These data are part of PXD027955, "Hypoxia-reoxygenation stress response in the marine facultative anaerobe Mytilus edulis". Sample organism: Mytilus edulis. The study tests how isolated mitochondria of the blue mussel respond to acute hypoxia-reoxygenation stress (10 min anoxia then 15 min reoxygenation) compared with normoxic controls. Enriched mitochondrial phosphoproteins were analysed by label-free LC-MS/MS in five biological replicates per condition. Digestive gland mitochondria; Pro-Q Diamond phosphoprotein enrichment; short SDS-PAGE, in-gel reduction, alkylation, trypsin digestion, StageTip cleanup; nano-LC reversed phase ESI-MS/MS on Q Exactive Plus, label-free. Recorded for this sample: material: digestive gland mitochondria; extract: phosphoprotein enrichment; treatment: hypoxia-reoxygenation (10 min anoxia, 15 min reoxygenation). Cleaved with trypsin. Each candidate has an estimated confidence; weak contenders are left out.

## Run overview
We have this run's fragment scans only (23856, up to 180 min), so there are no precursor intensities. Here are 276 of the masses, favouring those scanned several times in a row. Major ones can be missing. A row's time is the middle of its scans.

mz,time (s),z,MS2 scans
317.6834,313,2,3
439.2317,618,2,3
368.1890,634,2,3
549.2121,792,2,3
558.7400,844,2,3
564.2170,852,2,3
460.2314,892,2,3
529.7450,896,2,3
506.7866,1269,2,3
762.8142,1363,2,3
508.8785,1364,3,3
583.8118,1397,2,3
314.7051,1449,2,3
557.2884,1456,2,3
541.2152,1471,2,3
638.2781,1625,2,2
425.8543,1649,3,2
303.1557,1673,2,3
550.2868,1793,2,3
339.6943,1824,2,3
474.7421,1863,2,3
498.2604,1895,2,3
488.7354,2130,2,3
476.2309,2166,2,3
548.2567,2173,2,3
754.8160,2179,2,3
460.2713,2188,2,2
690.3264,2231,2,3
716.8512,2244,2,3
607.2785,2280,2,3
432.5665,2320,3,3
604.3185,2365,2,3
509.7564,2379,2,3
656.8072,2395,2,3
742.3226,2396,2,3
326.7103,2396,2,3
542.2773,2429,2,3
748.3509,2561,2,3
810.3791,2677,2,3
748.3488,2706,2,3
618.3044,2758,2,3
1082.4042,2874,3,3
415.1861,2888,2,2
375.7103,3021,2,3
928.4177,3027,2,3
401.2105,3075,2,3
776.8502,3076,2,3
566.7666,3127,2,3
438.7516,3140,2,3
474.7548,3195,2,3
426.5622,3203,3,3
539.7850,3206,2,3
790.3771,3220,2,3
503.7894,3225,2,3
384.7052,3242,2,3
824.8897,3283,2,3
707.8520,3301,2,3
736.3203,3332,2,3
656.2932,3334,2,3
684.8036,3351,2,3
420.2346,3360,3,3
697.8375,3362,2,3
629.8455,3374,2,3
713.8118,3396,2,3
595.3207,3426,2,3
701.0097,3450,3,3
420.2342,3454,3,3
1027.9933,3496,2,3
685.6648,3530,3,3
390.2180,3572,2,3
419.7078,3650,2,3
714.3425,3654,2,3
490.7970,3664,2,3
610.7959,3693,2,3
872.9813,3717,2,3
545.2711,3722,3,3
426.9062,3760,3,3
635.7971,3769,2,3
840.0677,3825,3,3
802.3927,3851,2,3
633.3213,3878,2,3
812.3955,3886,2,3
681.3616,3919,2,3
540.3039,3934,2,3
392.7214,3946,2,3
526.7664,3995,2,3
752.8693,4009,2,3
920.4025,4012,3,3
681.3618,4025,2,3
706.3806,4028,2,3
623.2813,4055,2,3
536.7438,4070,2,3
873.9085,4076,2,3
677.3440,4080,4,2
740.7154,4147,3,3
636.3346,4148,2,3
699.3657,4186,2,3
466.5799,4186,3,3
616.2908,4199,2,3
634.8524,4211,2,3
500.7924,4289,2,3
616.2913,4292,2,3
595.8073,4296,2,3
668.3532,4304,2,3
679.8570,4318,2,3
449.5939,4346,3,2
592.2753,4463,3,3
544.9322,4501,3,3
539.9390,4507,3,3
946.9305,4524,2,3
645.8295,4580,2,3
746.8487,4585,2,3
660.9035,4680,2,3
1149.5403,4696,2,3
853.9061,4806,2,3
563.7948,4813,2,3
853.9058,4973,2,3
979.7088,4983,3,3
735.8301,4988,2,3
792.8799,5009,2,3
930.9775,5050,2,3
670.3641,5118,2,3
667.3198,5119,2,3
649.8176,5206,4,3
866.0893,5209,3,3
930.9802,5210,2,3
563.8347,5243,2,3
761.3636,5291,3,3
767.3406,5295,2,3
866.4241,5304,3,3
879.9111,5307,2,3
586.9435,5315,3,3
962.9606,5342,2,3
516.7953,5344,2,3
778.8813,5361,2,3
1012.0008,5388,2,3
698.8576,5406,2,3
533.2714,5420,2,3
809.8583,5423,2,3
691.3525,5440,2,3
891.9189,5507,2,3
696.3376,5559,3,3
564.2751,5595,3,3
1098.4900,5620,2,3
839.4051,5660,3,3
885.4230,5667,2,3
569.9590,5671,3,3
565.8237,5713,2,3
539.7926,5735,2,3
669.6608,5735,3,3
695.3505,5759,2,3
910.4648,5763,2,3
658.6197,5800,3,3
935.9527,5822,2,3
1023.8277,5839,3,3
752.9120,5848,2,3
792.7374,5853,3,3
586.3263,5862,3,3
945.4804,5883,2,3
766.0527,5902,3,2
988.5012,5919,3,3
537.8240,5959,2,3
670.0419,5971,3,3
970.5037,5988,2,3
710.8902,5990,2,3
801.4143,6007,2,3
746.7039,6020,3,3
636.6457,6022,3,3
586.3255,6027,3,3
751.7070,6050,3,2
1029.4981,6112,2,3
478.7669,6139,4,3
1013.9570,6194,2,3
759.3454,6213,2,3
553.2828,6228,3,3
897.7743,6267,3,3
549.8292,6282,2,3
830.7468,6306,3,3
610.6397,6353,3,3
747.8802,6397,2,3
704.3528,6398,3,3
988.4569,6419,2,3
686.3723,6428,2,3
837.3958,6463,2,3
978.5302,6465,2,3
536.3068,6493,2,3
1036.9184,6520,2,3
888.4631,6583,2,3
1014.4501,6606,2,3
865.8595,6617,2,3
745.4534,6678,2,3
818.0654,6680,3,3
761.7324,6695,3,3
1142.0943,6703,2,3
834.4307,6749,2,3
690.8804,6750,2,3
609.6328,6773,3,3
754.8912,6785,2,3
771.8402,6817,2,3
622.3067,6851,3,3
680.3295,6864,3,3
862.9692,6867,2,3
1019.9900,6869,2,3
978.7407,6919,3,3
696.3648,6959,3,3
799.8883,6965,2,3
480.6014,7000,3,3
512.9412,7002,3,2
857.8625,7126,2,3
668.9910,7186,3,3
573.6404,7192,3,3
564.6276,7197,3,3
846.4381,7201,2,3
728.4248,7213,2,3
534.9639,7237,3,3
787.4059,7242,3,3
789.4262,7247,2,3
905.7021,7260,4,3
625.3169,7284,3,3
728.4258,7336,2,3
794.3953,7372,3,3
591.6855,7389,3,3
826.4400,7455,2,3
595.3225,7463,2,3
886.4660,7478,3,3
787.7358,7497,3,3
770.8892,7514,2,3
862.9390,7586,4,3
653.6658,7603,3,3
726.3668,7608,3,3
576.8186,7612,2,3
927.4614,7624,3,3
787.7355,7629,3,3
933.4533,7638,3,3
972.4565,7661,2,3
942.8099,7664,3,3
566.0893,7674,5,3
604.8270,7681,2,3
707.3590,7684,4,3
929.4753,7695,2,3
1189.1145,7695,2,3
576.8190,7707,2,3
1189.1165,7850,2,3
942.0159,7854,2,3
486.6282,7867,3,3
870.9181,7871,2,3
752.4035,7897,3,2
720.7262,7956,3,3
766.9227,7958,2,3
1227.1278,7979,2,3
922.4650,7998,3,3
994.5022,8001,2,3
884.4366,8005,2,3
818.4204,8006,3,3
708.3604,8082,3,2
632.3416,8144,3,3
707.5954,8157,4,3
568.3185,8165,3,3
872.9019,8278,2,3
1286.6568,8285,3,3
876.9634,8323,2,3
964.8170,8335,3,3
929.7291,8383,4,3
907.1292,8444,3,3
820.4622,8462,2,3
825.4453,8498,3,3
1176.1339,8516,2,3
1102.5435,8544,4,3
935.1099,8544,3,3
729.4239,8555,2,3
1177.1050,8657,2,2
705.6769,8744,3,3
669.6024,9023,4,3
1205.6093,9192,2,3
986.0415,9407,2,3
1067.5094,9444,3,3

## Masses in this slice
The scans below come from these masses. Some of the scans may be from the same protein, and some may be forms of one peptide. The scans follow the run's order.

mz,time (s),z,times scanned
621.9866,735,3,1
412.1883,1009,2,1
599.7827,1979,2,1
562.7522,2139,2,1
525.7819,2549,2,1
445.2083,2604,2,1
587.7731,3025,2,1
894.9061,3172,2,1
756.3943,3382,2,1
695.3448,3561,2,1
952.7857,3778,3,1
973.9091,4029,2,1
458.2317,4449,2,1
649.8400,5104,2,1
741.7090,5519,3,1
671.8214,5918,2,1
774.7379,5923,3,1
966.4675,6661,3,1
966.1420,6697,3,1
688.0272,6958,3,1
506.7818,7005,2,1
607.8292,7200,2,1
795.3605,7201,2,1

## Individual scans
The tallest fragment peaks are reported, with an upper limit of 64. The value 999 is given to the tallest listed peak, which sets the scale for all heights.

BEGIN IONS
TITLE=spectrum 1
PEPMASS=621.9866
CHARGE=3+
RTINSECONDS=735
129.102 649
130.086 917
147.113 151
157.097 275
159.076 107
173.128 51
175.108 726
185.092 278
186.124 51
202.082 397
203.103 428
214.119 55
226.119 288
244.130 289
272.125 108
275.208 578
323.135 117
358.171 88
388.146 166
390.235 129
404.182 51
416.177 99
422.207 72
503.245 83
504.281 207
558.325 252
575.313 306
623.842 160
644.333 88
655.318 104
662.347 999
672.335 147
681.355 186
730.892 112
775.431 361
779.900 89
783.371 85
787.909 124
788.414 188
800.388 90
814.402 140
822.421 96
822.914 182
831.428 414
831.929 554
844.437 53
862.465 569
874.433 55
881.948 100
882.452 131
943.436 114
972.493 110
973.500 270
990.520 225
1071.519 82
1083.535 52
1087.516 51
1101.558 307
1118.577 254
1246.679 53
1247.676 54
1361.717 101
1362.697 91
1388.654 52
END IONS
Ions assigned: 147.113 y1 | 275.208 y2 | 390.235 y3 | 504.281 y4 | 575.313 y5 | 662.347 y6 | 775.431 y7 | 862.465 y8 | 990.520 y9 | 1118.577 y10 | 1246.679 y11 | 623.842 y11 2+ | 1361.717 y12 | 681.355 y12 2+ | 730.892 y13 2+ | 787.909 y14 2+ | 831.428 y15 2+ | 881.948 y16 2+ | 203.103 b2 | 404.182 b4 | 503.245 b5 | 874.433 b8 | 129.102 y1-H2O | 130.086 y1-NH3 | 244.130 y4-NH3 2+ | 644.333 y6-H2O | 973.500 y9-NH3 | 1101.558 y10-NH3 | 822.421 y15-H2O 2+ | 822.914 y15-NH3 2+ | 185.092 b2-H2O | 272.125 b3-H2O | 1071.519 b10-H2O | 672.335 b13-NH3 2+ | 175.108 a2 | 159.076 int SA | 186.124 int NV-CO | 202.082 int SN | 214.119 int NV | 358.171 int NDK | 388.146 int SAND | 416.177 int SNVD | 788.414 y14 2+ M+1 | 831.929 y15 2+ M+1 | 882.452 y16 2+ M+1 | 1247.676 y11 M+1
Suggested sequence: TTSNVDKQQSLSANDKK
How sure: very strong, 99%
From: DLG1 (MEDL_20733, A0A8S3RHZ5)

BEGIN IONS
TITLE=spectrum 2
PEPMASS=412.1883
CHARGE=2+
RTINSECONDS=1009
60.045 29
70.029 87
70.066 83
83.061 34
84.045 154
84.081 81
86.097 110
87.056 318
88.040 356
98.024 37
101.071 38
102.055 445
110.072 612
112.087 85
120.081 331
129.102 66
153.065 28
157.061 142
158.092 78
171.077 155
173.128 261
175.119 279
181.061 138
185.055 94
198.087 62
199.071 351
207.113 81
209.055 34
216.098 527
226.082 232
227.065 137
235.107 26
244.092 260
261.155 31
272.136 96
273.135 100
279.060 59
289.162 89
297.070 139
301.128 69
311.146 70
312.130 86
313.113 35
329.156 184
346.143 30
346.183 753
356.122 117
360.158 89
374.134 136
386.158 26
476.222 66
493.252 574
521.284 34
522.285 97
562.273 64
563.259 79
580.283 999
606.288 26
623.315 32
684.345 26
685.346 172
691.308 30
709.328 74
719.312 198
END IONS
Ions assigned: 175.119 y1 | 289.162 y2 | 346.183 y3 | 493.252 y4 | 580.283 y5 | 709.328 y6 | 244.092 b2 | 158.092 y1-NH3 | 272.136 y2-NH3 | 329.156 y3-NH3 | 476.222 y4-NH3 | 562.273 y5-H2O | 563.259 y5-NH3 | 691.308 y6-H2O | 226.082 b2-H2O | 227.065 b2-NH3 | 313.113 b3-H2O | 87.056 a1 | 216.098 a2 | 207.113 int SF-CO | 235.107 int SF | 60.045 immonium S | 84.045 immonium E-H2O | 102.055 immonium E | 112.087 immonium R-NH3 | 120.081 immonium F
Suggested sequence: NESFGNR
How sure: very strong, 99%
From: Uncharacterized protein (MEDL_41114, A0A8S3TCP7)

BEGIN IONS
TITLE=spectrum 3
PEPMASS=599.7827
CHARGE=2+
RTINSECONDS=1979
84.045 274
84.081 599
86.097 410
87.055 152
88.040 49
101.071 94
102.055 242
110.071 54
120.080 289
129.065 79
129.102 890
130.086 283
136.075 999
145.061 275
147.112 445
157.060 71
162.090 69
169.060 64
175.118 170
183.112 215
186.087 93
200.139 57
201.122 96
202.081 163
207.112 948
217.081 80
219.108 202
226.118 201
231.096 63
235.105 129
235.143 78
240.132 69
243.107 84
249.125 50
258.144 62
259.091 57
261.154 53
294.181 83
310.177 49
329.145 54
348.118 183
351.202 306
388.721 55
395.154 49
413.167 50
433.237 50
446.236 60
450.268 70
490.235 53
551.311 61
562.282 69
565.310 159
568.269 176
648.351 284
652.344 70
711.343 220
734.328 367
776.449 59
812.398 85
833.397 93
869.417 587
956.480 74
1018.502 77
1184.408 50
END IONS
Ions assigned: 147.112 y1 | 294.181 y2 | 351.202 y3 | 450.268 y4 | 551.311 y5 | 711.343 y6 | 812.398 y7 | 869.417 y8 | 145.061 b2 | 202.081 b3 | 129.102 y1-H2O | 130.086 y1-NH3 | 433.237 y4-NH3 | 490.235 y9-H2O 2+ | 240.132 int TVG-H2O | 243.107 int GGQ | 258.144 int TVG | 84.045 immonium Q-NH3 | 84.081 immonium K-NH3 | 101.071 immonium Q | 120.080 immonium F
Suggested sequence: SGGQGTC[Carbamidomethyl]TVGFK
How sure: very strong, 99%
From: Exocyst complex component 2 (MEDL_49799, A0A8S3U1K5)

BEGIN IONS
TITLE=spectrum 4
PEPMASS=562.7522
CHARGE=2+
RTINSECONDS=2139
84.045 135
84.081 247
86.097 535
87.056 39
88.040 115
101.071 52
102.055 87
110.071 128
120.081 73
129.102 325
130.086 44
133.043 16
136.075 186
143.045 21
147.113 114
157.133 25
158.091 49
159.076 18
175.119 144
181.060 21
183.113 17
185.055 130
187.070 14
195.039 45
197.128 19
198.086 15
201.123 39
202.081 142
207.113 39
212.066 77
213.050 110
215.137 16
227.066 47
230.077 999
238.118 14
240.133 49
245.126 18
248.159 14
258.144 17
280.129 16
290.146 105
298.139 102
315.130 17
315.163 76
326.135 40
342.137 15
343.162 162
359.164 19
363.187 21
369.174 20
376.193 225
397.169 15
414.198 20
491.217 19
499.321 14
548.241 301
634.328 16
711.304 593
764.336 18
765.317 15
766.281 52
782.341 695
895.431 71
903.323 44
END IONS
Ions assigned: 175.119 y1 | 376.193 y3 | 491.217 y4 | 548.241 y5 | 711.304 y6 | 782.341 y7 | 895.431 y8 | 230.077 b2 | 343.162 b3 | 414.198 b4 | 158.091 y1-NH3 | 245.126 y2-NH3 | 359.164 y3-NH3 | 764.336 y7-H2O | 765.317 y7-NH3 | 212.066 b2-H2O | 213.050 b2-NH3 | 326.135 b3-NH3 | 397.169 b4-NH3 | 88.040 a1 | 202.081 a2 | 315.163 a3 | 86.097 immonium L/I | 87.056 immonium N | 136.075 immonium Y
Suggested sequence: DNIAYGDNSR
How sure: very strong, 99%
From: ABCB1 (MEDL_43355, A0A8S3TG91)

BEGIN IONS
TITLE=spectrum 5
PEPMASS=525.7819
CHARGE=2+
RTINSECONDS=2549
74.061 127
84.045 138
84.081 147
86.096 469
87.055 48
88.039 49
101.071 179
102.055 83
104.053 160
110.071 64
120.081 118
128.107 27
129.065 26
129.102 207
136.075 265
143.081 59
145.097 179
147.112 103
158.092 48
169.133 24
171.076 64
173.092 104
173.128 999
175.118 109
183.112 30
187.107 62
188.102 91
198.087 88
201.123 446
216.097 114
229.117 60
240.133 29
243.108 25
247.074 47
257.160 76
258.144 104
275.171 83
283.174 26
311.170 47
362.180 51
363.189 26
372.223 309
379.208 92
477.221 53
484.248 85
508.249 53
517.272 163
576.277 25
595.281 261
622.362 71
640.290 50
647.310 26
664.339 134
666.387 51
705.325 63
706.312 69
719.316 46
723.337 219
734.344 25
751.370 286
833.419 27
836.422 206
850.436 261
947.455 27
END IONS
Ions assigned: 147.112 y1 | 275.171 y2 | 517.272 y5 | 664.339 y6 | 751.370 y7 | 850.436 y8 | 201.123 b2 | 129.102 y1-H2O | 257.160 y2-H2O | 258.144 y2-NH3 | 647.310 y6-NH3 | 734.344 y7-NH3 | 833.419 y8-NH3 | 183.112 b2-H2O | 74.061 a1 | 173.128 a2 | 243.108 int GGQ | 84.045 immonium Q-NH3 | 84.081 immonium K-NH3 | 101.071 immonium Q | 120.081 immonium F
Suggested sequence: TVVSFGGQQK
How sure: very strong, 99%
From: ABCB1 (MEDL_43355, A0A8S3TG91)
Probably co-isolated: NTLQSEGFR, charge 2, m/z 526.26; its peaks: 175.118 y1 | 216.097 b2 | 379.208 y3 | 508.249 y4 | 595.281 y5 | 723.337 y6 | 836.422 y7

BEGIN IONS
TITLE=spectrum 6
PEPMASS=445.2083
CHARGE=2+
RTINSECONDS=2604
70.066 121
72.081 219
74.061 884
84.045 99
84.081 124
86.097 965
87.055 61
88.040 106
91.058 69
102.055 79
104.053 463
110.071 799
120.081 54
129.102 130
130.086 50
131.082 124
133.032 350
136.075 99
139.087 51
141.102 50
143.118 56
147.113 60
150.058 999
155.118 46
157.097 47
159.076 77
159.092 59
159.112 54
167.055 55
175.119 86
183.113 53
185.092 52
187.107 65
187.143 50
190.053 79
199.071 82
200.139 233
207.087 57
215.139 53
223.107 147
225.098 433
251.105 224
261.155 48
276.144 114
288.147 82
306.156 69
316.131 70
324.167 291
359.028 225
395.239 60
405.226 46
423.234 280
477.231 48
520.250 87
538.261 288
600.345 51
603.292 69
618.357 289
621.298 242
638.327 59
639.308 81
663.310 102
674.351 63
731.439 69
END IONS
Ions assigned: 150.058 y1 | 251.105 y2 | 225.098 b2 | 324.167 b3 | 423.234 b4 | 538.261 b5 | 639.308 b6 | 207.087 b2-H2O | 306.156 b3-H2O | 405.226 b4-H2O | 520.250 b5-H2O | 621.298 b6-H2O | 395.239 a4 | 159.112 int SV-CO | 187.107 int SV | 72.081 immonium V | 74.061 immonium T | 88.040 immonium D | 104.053 immonium M | 110.071 immonium H
Suggested sequence: HSVVDTTM
How sure: very strong, 99%
From: Uncharacterized protein (MEDL_41114, A0A8S3TCP7)

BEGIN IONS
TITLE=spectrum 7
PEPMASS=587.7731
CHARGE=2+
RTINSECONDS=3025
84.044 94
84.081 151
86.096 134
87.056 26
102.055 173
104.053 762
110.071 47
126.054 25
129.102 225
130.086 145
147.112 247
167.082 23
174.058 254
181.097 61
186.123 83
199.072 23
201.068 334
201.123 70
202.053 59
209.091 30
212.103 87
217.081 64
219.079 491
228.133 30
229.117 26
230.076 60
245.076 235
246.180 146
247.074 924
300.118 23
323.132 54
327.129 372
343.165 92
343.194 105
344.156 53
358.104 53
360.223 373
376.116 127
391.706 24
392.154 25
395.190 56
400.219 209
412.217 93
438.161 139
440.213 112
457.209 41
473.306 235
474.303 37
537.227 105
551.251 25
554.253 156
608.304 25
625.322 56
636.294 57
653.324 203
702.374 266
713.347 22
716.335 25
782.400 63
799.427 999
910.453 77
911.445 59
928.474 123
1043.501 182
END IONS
Ions assigned: 147.112 y1 | 246.180 y2 | 360.223 y3 | 473.306 y4 | 702.374 y6 | 799.427 y7 | 400.219 y7 2+ | 928.474 y8 | 1043.501 y9 | 247.074 b2 | 376.116 b3 | 129.102 y1-H2O | 130.086 y1-NH3 | 343.194 y3-NH3 | 782.400 y7-NH3 | 391.706 y7-NH3 2+ | 910.453 y8-H2O | 911.445 y8-NH3 | 358.104 b3-H2O | 219.079 a2 | 201.123 int DI-CO | 212.103 int PN | 217.081 int DE-CO | 228.133 int IN | 229.117 int DI | 230.076 int ND | 245.076 int DE | 327.129 int PND | 440.213 int PNDI | 554.253 int PNDIN | 653.324 int PNDINV | 84.044 immonium E-H2O | 84.081 immonium K-NH3 | 86.096 immonium L/I | 87.056 immonium N | 102.055 immonium E | 104.053 immonium M
Suggested sequence: MDEPNDINVK
How sure: very strong, 99%
From: Uncharacterized protein (MEDL_41114, A0A8S3TCP7)

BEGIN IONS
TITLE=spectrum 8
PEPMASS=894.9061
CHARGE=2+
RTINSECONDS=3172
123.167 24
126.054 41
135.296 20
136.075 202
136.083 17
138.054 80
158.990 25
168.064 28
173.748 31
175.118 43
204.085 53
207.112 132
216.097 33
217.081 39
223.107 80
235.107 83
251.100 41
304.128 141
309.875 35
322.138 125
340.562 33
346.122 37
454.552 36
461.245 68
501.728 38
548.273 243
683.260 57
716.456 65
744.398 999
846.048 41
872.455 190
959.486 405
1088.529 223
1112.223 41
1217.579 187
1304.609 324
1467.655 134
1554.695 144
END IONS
Ions assigned: 175.118 y1 | 461.245 y5 | 548.273 y6 | 744.398 y8 | 872.455 y9 | 959.486 y10 | 1088.529 y11 | 1217.579 y12 | 1304.609 y13 | 1467.655 y14 | 1554.695 y15 | 235.107 b2 | 322.138 b3 | 304.128 b3-H2O | 683.260 b6-H2O | 207.112 a2 | 216.097 int SQ | 217.081 int SE | 223.107 int YS-CO | 251.100 int YS | 346.122 int SEE | 136.075 immonium Y
Suggested sequence: AYSYSEESQPVSGATGR
How sure: very strong, 99%
From: PIP5K (MEDL_25884, A0A8S3RTT8)

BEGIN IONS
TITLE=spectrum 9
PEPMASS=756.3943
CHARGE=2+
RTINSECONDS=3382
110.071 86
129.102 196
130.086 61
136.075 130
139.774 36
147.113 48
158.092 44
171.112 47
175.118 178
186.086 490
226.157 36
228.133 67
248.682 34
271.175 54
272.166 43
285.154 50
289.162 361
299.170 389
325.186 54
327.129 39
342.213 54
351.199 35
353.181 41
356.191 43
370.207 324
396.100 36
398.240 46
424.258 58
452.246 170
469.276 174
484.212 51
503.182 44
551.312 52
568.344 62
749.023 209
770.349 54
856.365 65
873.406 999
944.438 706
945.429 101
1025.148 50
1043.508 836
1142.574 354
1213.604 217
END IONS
Ions assigned: 175.118 y1 | 289.162 y2 | 873.406 y8 | 944.438 y9 | 1043.508 y10 | 1142.574 y11 | 1213.604 y12 | 186.086 b2 | 299.170 b3 | 370.207 b4 | 469.276 b5 | 568.344 b6 | 484.212 y4-NH3 | 353.181 b4-NH3 | 452.246 b5-NH3 | 551.312 b6-NH3 | 158.092 a2 | 271.175 a3 | 342.213 a4 | 171.112 int AV | 228.133 int NI | 327.129 int PDN | 398.240 int NIAV
Suggested sequence: ANIAVVAPTSSPDNR
How sure: very strong, 98%
From: DLG1 (MEDL_20733, A0A8S3RHZ5)

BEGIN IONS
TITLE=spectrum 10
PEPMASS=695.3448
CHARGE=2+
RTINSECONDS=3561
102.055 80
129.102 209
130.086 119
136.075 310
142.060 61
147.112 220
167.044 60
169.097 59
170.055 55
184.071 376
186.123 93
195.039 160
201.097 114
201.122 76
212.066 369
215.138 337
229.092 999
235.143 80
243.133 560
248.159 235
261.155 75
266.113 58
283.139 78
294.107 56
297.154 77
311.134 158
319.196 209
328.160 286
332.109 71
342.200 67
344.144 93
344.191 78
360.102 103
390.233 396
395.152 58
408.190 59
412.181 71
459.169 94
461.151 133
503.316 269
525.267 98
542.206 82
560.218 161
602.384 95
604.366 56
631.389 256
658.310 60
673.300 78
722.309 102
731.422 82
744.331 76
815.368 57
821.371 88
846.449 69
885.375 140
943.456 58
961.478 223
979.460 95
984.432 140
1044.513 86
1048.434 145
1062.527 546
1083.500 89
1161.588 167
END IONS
Ions assigned: 147.112 y1 | 248.159 y2 | 319.196 y3 | 390.233 y4 | 503.316 y5 | 602.384 y6 | 731.422 y7 | 846.449 y8 | 961.478 y9 | 1062.527 y10 | 1161.588 y11 | 229.092 b2 | 328.160 b3 | 129.102 y1-H2O | 130.086 y1-NH3 | 1044.513 y10-H2O | 212.066 b2-NH3 | 311.134 b3-NH3 | 412.181 b4-NH3 | 201.097 a2 | 201.122 int VT | 332.109 int TDD | 342.200 int EVI | 344.144 int DEV | 360.102 int DDE | 459.169 int DDEV | 461.151 int TDDE | 102.055 immonium E
Suggested sequence: NNVTDDEVIAATK
How sure: very strong, 99%
From: ABCB1 (MEDL_43355, A0A8S3TG91)

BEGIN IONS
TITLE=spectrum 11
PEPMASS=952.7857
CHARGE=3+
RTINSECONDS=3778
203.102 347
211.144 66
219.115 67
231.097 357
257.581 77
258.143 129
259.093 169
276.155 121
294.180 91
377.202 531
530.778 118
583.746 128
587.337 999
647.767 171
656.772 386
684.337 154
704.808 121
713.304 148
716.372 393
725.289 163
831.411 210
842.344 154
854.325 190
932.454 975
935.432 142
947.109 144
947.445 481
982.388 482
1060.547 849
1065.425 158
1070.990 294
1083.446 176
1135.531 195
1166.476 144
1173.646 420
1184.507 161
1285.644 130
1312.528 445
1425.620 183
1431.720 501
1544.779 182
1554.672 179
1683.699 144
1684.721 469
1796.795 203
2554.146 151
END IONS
Ions assigned: 276.155 y2 | 377.202 y3 | 587.337 y5 | 716.372 y6 | 831.411 y7 | 932.454 y8 | 1060.547 y9 | 530.778 y9 2+ | 1173.646 y10 | 1431.720 y12 | 1544.779 y13 | 231.097 b2 | 725.289 b6 | 854.325 b7 | 982.388 b8 | 1083.446 b9 | 1312.528 b11 | 656.772 b11 2+ | 1425.620 b12 | 713.304 b12 2+ | 1554.672 b13 | 1683.699 b14 | 842.344 b14 2+ | 1796.795 b15 | 1070.990 b18 2+ | 258.143 y2-H2O | 1285.644 y11-NH3 | 1065.425 b9-H2O | 1166.476 b10-H2O | 583.746 b10-H2O 2+ | 647.767 b11-H2O 2+ | 704.808 b12-NH3 2+ | 203.102 a2 | 947.109 precursor-NH3 3+ | 211.144 int PI | 259.093 int EE
Suggested sequence: TEENNHEQTTQIEEIKTDEPITEK
How sure: very strong, 99%
From: Uncharacterized protein (MEDL_41114, A0A8S3TCP7)

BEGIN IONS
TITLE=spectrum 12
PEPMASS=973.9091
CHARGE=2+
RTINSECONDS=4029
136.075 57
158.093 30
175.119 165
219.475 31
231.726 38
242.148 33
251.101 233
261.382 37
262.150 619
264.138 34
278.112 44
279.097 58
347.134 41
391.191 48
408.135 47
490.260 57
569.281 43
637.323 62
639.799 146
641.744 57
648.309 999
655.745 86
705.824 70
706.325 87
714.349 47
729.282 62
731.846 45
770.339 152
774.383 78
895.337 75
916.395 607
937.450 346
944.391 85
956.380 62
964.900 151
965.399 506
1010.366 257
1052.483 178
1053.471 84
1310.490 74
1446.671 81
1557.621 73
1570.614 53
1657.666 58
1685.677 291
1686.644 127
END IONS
Ions assigned: 175.119 y1 | 262.150 y2 | 391.191 y3 | 490.260 y4 | 637.323 y5 | 774.383 y6 | 937.450 y7 | 1052.483 y8 | 648.309 y10 2+ | 705.824 y11 2+ | 770.339 y12 2+ | 916.395 y14 2+ | 279.097 b2 | 408.135 b3 | 895.337 b7 | 1010.366 b8 | 1310.490 b10 | 655.745 b10 2+ | 729.282 b11 2+ | 1685.677 b13 | 158.093 y1-NH3 | 639.799 y10-NH3 2+ | 251.101 a2 | 1657.666 a13 | 964.900 precursor-H2O 2+ | 965.399 precursor-NH3 2+ | 136.075 immonium Y | 706.325 y11 2+ M+1
Suggested sequence: DYEEDSRDYHFVESR
How sure: very strong, 99%
From: DLG1 (MEDL_20733, A0A8S3RHZ5)

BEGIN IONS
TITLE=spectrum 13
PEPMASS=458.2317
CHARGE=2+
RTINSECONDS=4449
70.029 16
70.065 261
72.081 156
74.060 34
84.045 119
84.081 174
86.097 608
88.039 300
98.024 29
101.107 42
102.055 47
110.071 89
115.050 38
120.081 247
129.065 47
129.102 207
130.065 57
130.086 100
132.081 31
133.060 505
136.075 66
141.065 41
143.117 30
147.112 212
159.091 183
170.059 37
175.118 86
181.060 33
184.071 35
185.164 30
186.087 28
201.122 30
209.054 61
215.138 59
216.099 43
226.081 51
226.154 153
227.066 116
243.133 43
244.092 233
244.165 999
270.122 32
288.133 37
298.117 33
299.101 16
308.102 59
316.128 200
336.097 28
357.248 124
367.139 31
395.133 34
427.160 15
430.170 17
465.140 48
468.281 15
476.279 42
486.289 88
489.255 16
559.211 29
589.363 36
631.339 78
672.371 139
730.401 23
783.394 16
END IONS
Ions assigned: 147.112 y1 | 244.165 y2 | 357.248 y3 | 486.289 y4 | 672.371 y5 | 244.092 b2 | 430.170 b3 | 559.211 b4 | 129.102 y1-H2O | 130.086 y1-NH3 | 226.154 y2-H2O | 468.281 y4-H2O | 783.394 y6-NH3 | 226.081 b2-H2O | 227.066 b2-NH3 | 88.039 a1 | 216.099 a2 | 215.138 int EI-CO | 243.133 int EI | 288.133 int WE-CO | 298.117 int WE-H2O | 316.128 int WE | 70.065 immonium P | 84.045 immonium E-H2O | 84.081 immonium K-NH3 | 86.097 immonium L/I | 101.107 immonium K | 102.055 immonium E | 159.091 immonium W
Suggested sequence: DQWEIPK
How sure: very strong, 99%
From: Tyrosine-protein kinase (MEDL_67357, A0A8S3VDI7)

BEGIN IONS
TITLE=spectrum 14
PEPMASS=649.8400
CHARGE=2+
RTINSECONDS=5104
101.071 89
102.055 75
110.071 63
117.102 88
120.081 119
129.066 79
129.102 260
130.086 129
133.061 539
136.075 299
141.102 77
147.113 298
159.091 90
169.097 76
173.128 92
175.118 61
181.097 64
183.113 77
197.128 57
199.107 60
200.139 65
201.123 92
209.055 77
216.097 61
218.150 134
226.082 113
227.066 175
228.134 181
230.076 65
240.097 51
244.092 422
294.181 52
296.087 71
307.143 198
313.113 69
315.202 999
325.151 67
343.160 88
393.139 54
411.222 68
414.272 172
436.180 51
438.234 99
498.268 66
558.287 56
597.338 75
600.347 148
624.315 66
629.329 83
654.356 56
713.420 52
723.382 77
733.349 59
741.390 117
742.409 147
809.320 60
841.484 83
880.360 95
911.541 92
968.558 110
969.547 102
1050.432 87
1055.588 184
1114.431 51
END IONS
Ions assigned: 147.113 y1 | 218.150 y2 | 315.202 y3 | 414.272 y4 | 600.347 y5 | 911.541 y8 | 968.558 y9 | 1055.588 y10 | 244.092 b2 | 129.102 y1-H2O | 130.086 y1-NH3 | 200.139 y2-H2O | 201.123 y2-NH3 | 226.082 b2-H2O | 227.066 b2-NH3 | 313.113 b3-H2O | 216.097 a2 | 141.102 int PA-CO | 169.097 int PA | 181.097 int PT-H2O | 197.128 int VP | 199.107 int PT | 343.160 int SGPT | 498.268 int PTIW | 597.338 int PTIWV | 101.071 immonium Q | 159.091 immonium W
Suggested sequence: DQSGPTIWVPAK
How sure: very strong, 99%
From: DLG1 (MEDL_20733, A0A8S3RHZ5)

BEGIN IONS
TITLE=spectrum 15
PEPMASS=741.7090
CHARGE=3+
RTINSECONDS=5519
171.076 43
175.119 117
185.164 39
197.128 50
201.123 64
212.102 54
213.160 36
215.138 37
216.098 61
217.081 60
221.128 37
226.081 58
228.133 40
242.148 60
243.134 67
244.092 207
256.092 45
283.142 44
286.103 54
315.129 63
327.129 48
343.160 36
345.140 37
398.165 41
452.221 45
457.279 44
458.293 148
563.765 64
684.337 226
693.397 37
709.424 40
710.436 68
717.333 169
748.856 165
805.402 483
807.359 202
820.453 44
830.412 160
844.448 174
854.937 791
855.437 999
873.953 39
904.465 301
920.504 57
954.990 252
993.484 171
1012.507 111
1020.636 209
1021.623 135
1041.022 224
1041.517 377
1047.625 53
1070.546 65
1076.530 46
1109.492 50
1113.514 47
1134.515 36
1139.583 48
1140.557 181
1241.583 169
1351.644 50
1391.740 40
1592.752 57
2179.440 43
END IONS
Ions assigned: 175.119 y1 | 452.221 y3 | 807.359 y6 | 563.765 y8 2+ | 684.337 y10 2+ | 748.856 y11 2+ | 805.402 y12 2+ | 854.937 y13 2+ | 904.465 y14 2+ | 954.990 y15 2+ | 1012.507 y16 2+ | 1041.022 y17 2+ | 1076.530 y18 2+ | 315.129 b4 | 1109.492 y8-NH3 | 1592.752 y12-NH3 | 398.165 b5-H2O | 185.164 int VL-CO | 201.123 int TV | 213.160 int VL | 215.138 int LE-CO | 217.081 int DT | 242.148 int IQ | 243.134 int LE | 244.092 int AGD | 345.140 int AGDT | 855.437 y13 2+ M+1 | 1041.517 y17 2+ M+1
Suggested sequence: AAGDTVVLEIQYRPEEYNR
How sure: very strong, 99%
From: DLG1 (MEDL_20733, A0A8S3RHZ5)

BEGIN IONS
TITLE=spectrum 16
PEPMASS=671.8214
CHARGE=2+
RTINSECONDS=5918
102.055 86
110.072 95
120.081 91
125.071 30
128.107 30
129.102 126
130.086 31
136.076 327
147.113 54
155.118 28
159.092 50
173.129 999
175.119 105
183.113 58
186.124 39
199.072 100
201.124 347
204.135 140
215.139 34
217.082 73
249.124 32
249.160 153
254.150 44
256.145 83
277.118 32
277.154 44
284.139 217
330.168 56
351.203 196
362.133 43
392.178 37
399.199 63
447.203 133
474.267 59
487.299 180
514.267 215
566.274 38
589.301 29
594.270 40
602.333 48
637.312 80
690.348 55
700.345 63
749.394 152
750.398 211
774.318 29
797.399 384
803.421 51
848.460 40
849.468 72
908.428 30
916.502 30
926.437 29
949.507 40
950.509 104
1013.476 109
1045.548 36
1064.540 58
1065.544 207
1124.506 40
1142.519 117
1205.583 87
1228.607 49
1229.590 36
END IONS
Ions assigned: 147.113 y1 | 204.135 y2 | 351.203 y3 | 514.267 y4 | 700.345 y5 | 797.399 y6 | 399.199 y6 2+ | 926.437 y7 | 1013.476 y8 | 1142.519 y9 | 201.124 b2 | 330.168 b3 | 129.102 y1-H2O | 130.086 y1-NH3 | 186.124 y2-H2O | 908.428 y7-H2O | 1124.506 y9-H2O | 183.113 b2-H2O | 173.129 a2 | 199.072 int ES-H2O | 217.082 int ES | 256.145 int PW-CO | 284.139 int PW | 447.203 int PWY | 594.270 int PWYF | 102.055 immonium E | 120.081 immonium F | 136.076 immonium Y | 159.092 immonium W
Suggested sequence: SLESEPWYFGK
How sure: very strong, 99%
From: Tyrosine-protein kinase (MEDL_67357, A0A8S3VDI7)
Probably co-isolated: IYDTVFDGVGVR, charge 2, m/z 670.85; its peaks: 175.119 y1 | 277.154 b2 | 487.299 y5 | 749.394 y7 | 848.460 y8 | 949.507 y9 | 1064.540 y10

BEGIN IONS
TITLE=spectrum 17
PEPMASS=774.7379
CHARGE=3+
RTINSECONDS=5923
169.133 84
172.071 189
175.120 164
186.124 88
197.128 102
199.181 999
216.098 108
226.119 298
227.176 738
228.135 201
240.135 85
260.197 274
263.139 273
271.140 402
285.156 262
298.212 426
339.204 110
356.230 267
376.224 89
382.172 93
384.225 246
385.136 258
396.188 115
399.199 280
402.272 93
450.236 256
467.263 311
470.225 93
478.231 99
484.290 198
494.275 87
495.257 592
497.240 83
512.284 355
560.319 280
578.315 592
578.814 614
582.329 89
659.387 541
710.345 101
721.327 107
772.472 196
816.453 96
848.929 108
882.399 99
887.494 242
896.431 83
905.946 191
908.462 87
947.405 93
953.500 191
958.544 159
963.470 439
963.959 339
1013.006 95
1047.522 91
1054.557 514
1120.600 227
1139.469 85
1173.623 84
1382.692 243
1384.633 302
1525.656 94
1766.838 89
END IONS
Ions assigned: 260.197 y2 | 402.272 y4 | 816.453 y8 | 953.500 y9 | 1054.557 y10 | 1382.692 y13 | 848.929 y16 2+ | 905.946 y17 2+ | 963.470 y18 2+ | 1013.006 y19 2+ | 227.176 b2 | 298.212 b3 | 199.181 a2
Suggested sequence: LIAVN[Deamidated]NSNLDNVTHEDAVAALK
How sure: strong, 85%
Lower-ranked matches: LIAVNN[Deamidated]SNLDNVTHEDAVAALK - very weak, 10%
The site of the modification is ambiguous.
From: DLG1 (MEDL_20733, A0A8S3RHZ5)

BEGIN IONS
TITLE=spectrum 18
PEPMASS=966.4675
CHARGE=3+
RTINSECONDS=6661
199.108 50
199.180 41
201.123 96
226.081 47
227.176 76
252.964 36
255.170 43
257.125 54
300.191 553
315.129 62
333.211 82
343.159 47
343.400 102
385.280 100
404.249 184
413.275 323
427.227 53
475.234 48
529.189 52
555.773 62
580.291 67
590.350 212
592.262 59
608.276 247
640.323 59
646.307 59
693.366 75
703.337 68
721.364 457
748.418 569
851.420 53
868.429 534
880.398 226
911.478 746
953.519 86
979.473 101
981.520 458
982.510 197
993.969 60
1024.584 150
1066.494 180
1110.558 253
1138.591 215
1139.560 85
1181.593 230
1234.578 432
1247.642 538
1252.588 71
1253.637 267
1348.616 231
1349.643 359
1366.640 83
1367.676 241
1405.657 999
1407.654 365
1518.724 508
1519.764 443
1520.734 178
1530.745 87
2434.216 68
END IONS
Ions assigned: 333.211 y3 | 404.249 y4 | 590.350 y6 | 748.418 y8 | 911.478 y9 | 1024.584 y10 | 1138.591 y11 | 1253.637 y12 | 608.276 b5 | 721.364 b6 | 868.429 b7 | 981.520 b8 | 1110.558 b9 | 555.773 b9 2+ | 1181.593 b10 | 1367.676 b12 | 1530.745 b13 | 880.398 b15 2+ | 993.969 b17 2+ | 851.420 b7-NH3 | 1349.643 b12-H2O | 1066.494 b18-H2O 2+ | 201.123 a2 | 693.366 a6 | 953.519 a8 | 343.159 int DNL
Suggested sequence: DIQNHLFIEAGQ[Deamidated]YNDNLYGTSVASVK
How sure: strong, 90%
From: DLG1 (MEDL_20733, A0A8S3RHZ5)

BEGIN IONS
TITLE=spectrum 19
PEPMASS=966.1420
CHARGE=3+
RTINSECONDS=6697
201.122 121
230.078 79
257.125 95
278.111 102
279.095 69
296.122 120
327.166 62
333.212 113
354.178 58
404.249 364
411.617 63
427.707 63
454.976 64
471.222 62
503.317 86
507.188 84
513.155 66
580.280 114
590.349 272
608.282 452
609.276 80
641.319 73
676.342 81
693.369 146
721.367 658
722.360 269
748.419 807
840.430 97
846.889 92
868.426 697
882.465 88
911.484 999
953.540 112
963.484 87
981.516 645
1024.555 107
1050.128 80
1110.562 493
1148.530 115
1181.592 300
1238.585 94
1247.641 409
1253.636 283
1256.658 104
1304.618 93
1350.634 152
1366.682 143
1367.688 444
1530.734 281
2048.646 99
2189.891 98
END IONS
Relative to scan 18, this peptide measures about 0.98 Da lighter. Recurring here: that scan's b9, b10, y3, y4, y6, y8, y9 and y12. Moved by the same mass: scan 18's b12 to 1366.682.
Ions assigned: 333.212 y3 | 404.249 y4 | 503.317 y5 | 590.349 y6 | 748.419 y8 | 911.484 y9 | 1024.555 y10 | 1253.636 y12 | 1367.688 y13 | 1530.734 y14 | 471.222 b4 | 608.282 b5 | 721.367 b6 | 868.426 b7 | 981.516 b8 | 1110.562 b9 | 1181.592 b10 | 1366.682 b12 | 1350.634 y13-NH3 | 1238.585 b22-NH3 2+ | 201.122 a2 | 580.280 a5 | 693.369 a6 | 840.430 a7 | 230.078 int ND | 257.125 int AGQ | 278.111 int YN
Suggested sequence: DIQNHLFIEAGQYNDNLYGTSVASVK
How sure: very strong, 99%
From: DLG1 (MEDL_20733, A0A8S3RHZ5)

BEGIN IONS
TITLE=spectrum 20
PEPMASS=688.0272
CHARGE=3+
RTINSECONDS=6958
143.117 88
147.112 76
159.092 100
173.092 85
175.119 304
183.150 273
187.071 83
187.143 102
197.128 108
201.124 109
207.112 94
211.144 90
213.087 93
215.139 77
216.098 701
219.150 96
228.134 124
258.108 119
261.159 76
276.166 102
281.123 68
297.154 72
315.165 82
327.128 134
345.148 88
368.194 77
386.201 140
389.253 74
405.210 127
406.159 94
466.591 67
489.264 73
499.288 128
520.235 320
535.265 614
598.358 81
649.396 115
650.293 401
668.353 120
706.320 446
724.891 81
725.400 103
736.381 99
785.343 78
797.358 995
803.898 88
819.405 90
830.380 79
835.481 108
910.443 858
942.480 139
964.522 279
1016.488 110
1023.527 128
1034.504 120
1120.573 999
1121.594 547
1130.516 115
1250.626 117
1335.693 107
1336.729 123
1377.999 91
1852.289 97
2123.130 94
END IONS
Ions assigned: 175.119 y1 | 535.265 y4 | 650.293 y5 | 797.358 y6 | 910.443 y7 | 1023.527 y8 | 1120.573 y9 | 216.098 b2 | 386.201 b4 | 499.288 b5 | 598.358 b6 | 942.480 b9 | 368.194 b4-H2O | 668.353 b7-NH3 | 183.150 int PI-CO | 201.124 int SI | 211.144 int PI | 258.108 int QE | 261.159 int LF | 297.154 int VSQ-H2O | 315.165 int VSQ
Suggested sequence: SQIGIVSQEPILFDC[Carbamidomethyl]SIR
How sure: very strong, 99%
From: ABCB1 (MEDL_43355, A0A8S3TG91)

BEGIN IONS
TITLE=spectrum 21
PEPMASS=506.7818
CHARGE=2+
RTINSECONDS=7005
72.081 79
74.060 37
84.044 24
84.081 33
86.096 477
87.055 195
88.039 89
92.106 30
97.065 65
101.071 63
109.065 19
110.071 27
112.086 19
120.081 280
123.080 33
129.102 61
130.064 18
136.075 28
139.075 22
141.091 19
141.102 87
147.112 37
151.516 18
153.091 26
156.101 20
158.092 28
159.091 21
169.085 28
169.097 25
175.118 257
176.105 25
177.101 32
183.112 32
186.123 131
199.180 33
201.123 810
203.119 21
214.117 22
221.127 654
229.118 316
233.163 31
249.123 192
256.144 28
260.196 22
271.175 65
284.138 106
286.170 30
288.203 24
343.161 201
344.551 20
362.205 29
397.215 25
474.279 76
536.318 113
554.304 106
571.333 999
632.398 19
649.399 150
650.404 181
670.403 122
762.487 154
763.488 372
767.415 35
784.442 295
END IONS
Ions assigned: 175.118 y1 | 288.203 y2 | 474.279 y3 | 571.333 y4 | 286.170 y4 2+ | 670.403 y5 | 784.442 y6 | 229.118 b2 | 343.161 b3 | 158.092 y1-NH3 | 271.175 y2-NH3 | 554.304 y4-NH3 | 767.415 y6-NH3 | 88.039 a1 | 201.123 a2 | 186.123 int NV-CO | 214.117 int NV | 256.144 int PW-CO | 284.138 int PW | 72.081 immonium V | 86.096 immonium L/I | 87.055 immonium N | 112.086 immonium R-NH3 | 159.091 immonium W
Suggested sequence: DLNVPWLR
How sure: very strong, 99%
From: ABCB1 (MEDL_43355, A0A8S3TG91)
Probably co-isolated: TFLLTFIR, charge 2, m/z 505.81; its peaks: 249.123 b2 | 362.205 b3 | 536.318 y4 | 649.399 y5 | 762.487 y6

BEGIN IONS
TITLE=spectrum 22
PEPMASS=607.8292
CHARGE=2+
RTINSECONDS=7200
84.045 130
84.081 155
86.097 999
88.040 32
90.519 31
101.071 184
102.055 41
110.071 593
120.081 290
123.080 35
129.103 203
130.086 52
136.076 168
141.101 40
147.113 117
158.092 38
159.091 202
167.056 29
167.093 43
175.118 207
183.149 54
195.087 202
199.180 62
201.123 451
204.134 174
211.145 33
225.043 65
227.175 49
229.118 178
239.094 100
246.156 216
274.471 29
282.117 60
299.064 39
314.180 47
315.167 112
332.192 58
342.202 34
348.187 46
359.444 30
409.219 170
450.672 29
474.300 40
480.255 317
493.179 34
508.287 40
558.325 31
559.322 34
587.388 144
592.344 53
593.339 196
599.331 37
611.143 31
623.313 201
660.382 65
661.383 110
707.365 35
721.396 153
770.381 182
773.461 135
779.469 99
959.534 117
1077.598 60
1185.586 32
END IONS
Ions assigned: 147.113 y1 | 204.134 y2 | 332.192 y3 | 592.344 y5 | 707.365 y6 | 1077.598 y10 | 195.087 b2 | 282.117 b3 | 508.287 b5 | 623.313 b6 | 770.381 b7 | 129.103 y1-H2O | 130.086 y1-NH3 | 314.180 y3-H2O | 315.167 y3-NH3 | 167.093 a2 | 199.180 int LL-CO | 201.123 int SL | 227.175 int LL | 229.118 int LD | 342.202 int LLD | 84.045 immonium Q-NH3 | 84.081 immonium K-NH3 | 86.097 immonium L/I | 88.040 immonium D | 101.071 immonium Q | 110.071 immonium H | 120.081 immonium F
Suggested sequence: HGSLLDFLQGK
How sure: very strong, 99%
From: Tyrosine-protein kinase (MEDL_67357, A0A8S3VDI7)

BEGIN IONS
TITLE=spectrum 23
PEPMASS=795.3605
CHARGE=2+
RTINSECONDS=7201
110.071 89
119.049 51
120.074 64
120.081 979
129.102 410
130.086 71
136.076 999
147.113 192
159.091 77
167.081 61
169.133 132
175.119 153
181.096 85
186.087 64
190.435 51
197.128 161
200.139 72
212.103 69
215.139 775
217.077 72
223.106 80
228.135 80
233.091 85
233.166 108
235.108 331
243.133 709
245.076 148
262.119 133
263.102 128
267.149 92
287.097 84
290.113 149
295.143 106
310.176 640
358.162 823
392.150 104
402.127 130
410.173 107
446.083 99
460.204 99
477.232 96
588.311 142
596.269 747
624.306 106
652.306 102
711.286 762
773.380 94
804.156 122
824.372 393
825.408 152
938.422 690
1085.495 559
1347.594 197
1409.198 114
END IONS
Ions assigned: 147.113 y1 | 310.176 y2 | 596.269 y5 | 711.286 y6 | 824.372 y7 | 938.422 y8 | 1085.495 y9 | 1347.594 y11 | 243.133 b2 | 358.162 b3 | 652.306 b5 | 129.102 y1-H2O | 130.086 y1-NH3 | 215.139 a2 | 624.306 a5 | 200.139 int NL-CO | 228.135 int NL | 235.108 int DF-CO | 245.076 int ED | 262.119 int FN | 263.102 int DF | 267.149 int FF-CO | 287.097 int DGN | 295.143 int FF | 402.127 int DGND | 410.173 int DFF | 120.081 immonium F | 136.076 immonium Y
Suggested sequence: LEDFFNLDGNDYK
How sure: very strong, 99%
From: Tyrosine-protein kinase (MEDL_67357, A0A8S3VDI7)

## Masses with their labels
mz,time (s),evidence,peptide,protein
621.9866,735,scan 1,TTSNVDKQQSLSANDKK,DLG1 (A0A8S3RHZ5)
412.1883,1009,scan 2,NESFGNR,Uncharacterized protein (A0A8S3TCP7)
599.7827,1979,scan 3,SGGQGTC[Carbamidomethyl]TVGFK,Exocyst complex component 2 (A0A8S3U1K5)
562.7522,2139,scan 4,DNIAYGDNSR,ABCB1 (A0A8S3TG91)
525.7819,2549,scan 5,TVVSFGGQQK,ABCB1 (A0A8S3TG91)
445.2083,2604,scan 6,HSVVDTTM,Uncharacterized protein (A0A8S3TCP7)
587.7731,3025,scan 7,MDEPNDINVK,Uncharacterized protein (A0A8S3TCP7)
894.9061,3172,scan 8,AYSYSEESQPVSGATGR,PIP5K (A0A8S3RTT8)
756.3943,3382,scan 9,ANIAVVAPTSSPDNR,DLG1 (A0A8S3RHZ5)
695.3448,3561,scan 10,NNVTDDEVIAATK,ABCB1 (A0A8S3TG91)
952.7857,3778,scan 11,TEENNHEQTTQIEEIKTDEPITEK,Uncharacterized protein (A0A8S3TCP7)
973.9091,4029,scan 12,DYEEDSRDYHFVESR,DLG1 (A0A8S3RHZ5)
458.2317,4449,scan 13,DQWEIPK,Tyrosine-protein kinase (A0A8S3VDI7)
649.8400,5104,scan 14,DQSGPTIWVPAK,DLG1 (A0A8S3RHZ5)
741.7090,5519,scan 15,AAGDTVVLEIQYRPEEYNR,DLG1 (A0A8S3RHZ5)
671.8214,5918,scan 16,SLESEPWYFGK,Tyrosine-protein kinase (A0A8S3VDI7)
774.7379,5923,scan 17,LIAVN[Deamidated]NSNLDNVTHEDAVAALK (site uncertain),DLG1 (A0A8S3RHZ5)
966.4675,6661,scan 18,DIQNHLFIEAGQ[Deamidated]YNDNLYGTSVASVK,DLG1 (A0A8S3RHZ5)
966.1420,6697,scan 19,DIQNHLFIEAGQYNDNLYGTSVASVK,DLG1 (A0A8S3RHZ5)
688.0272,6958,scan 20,SQIGIVSQEPILFDC[Carbamidomethyl]SIR,ABCB1 (A0A8S3TG91)
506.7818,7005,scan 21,DLNVPWLR,ABCB1 (A0A8S3TG91)
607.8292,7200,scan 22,HGSLLDFLQGK,Tyrosine-protein kinase (A0A8S3VDI7)
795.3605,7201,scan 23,LEDFFNLDGNDYK,Tyrosine-protein kinase (A0A8S3VDI7)

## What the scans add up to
- Scans 1, 9, 12, 14, 15, 17, 18 and 19: 7 peptides of DLG1 (MEDL_20733, A0A8S3RHZ5). These scans cover residues 329-350, 381-395, 497-515, 623-639, 734-748, 754-779 and 872-883 of its 886 residues.
- Scans 2, 6, 7 and 11: 4 peptides of Uncharacterized protein (MEDL_41114, A0A8S3TCP7). These scans cover residues 24-57, 73-79 and 296-303 of its 303 residues.
- Scans 4, 5, 10, 20 and 21: 5 peptides of ABCB1 (MEDL_43355, A0A8S3TG91). These scans cover residues 341-350, 573-585 and 1186-1221 of its 1361 residues.
- Scans 13, 16, 22 and 23: 4 peptides of Tyrosine-protein kinase (MEDL_67357, A0A8S3VDI7). These scans cover residues 132-142, 247-253, 333-343 and 505-517 of its 523 residues.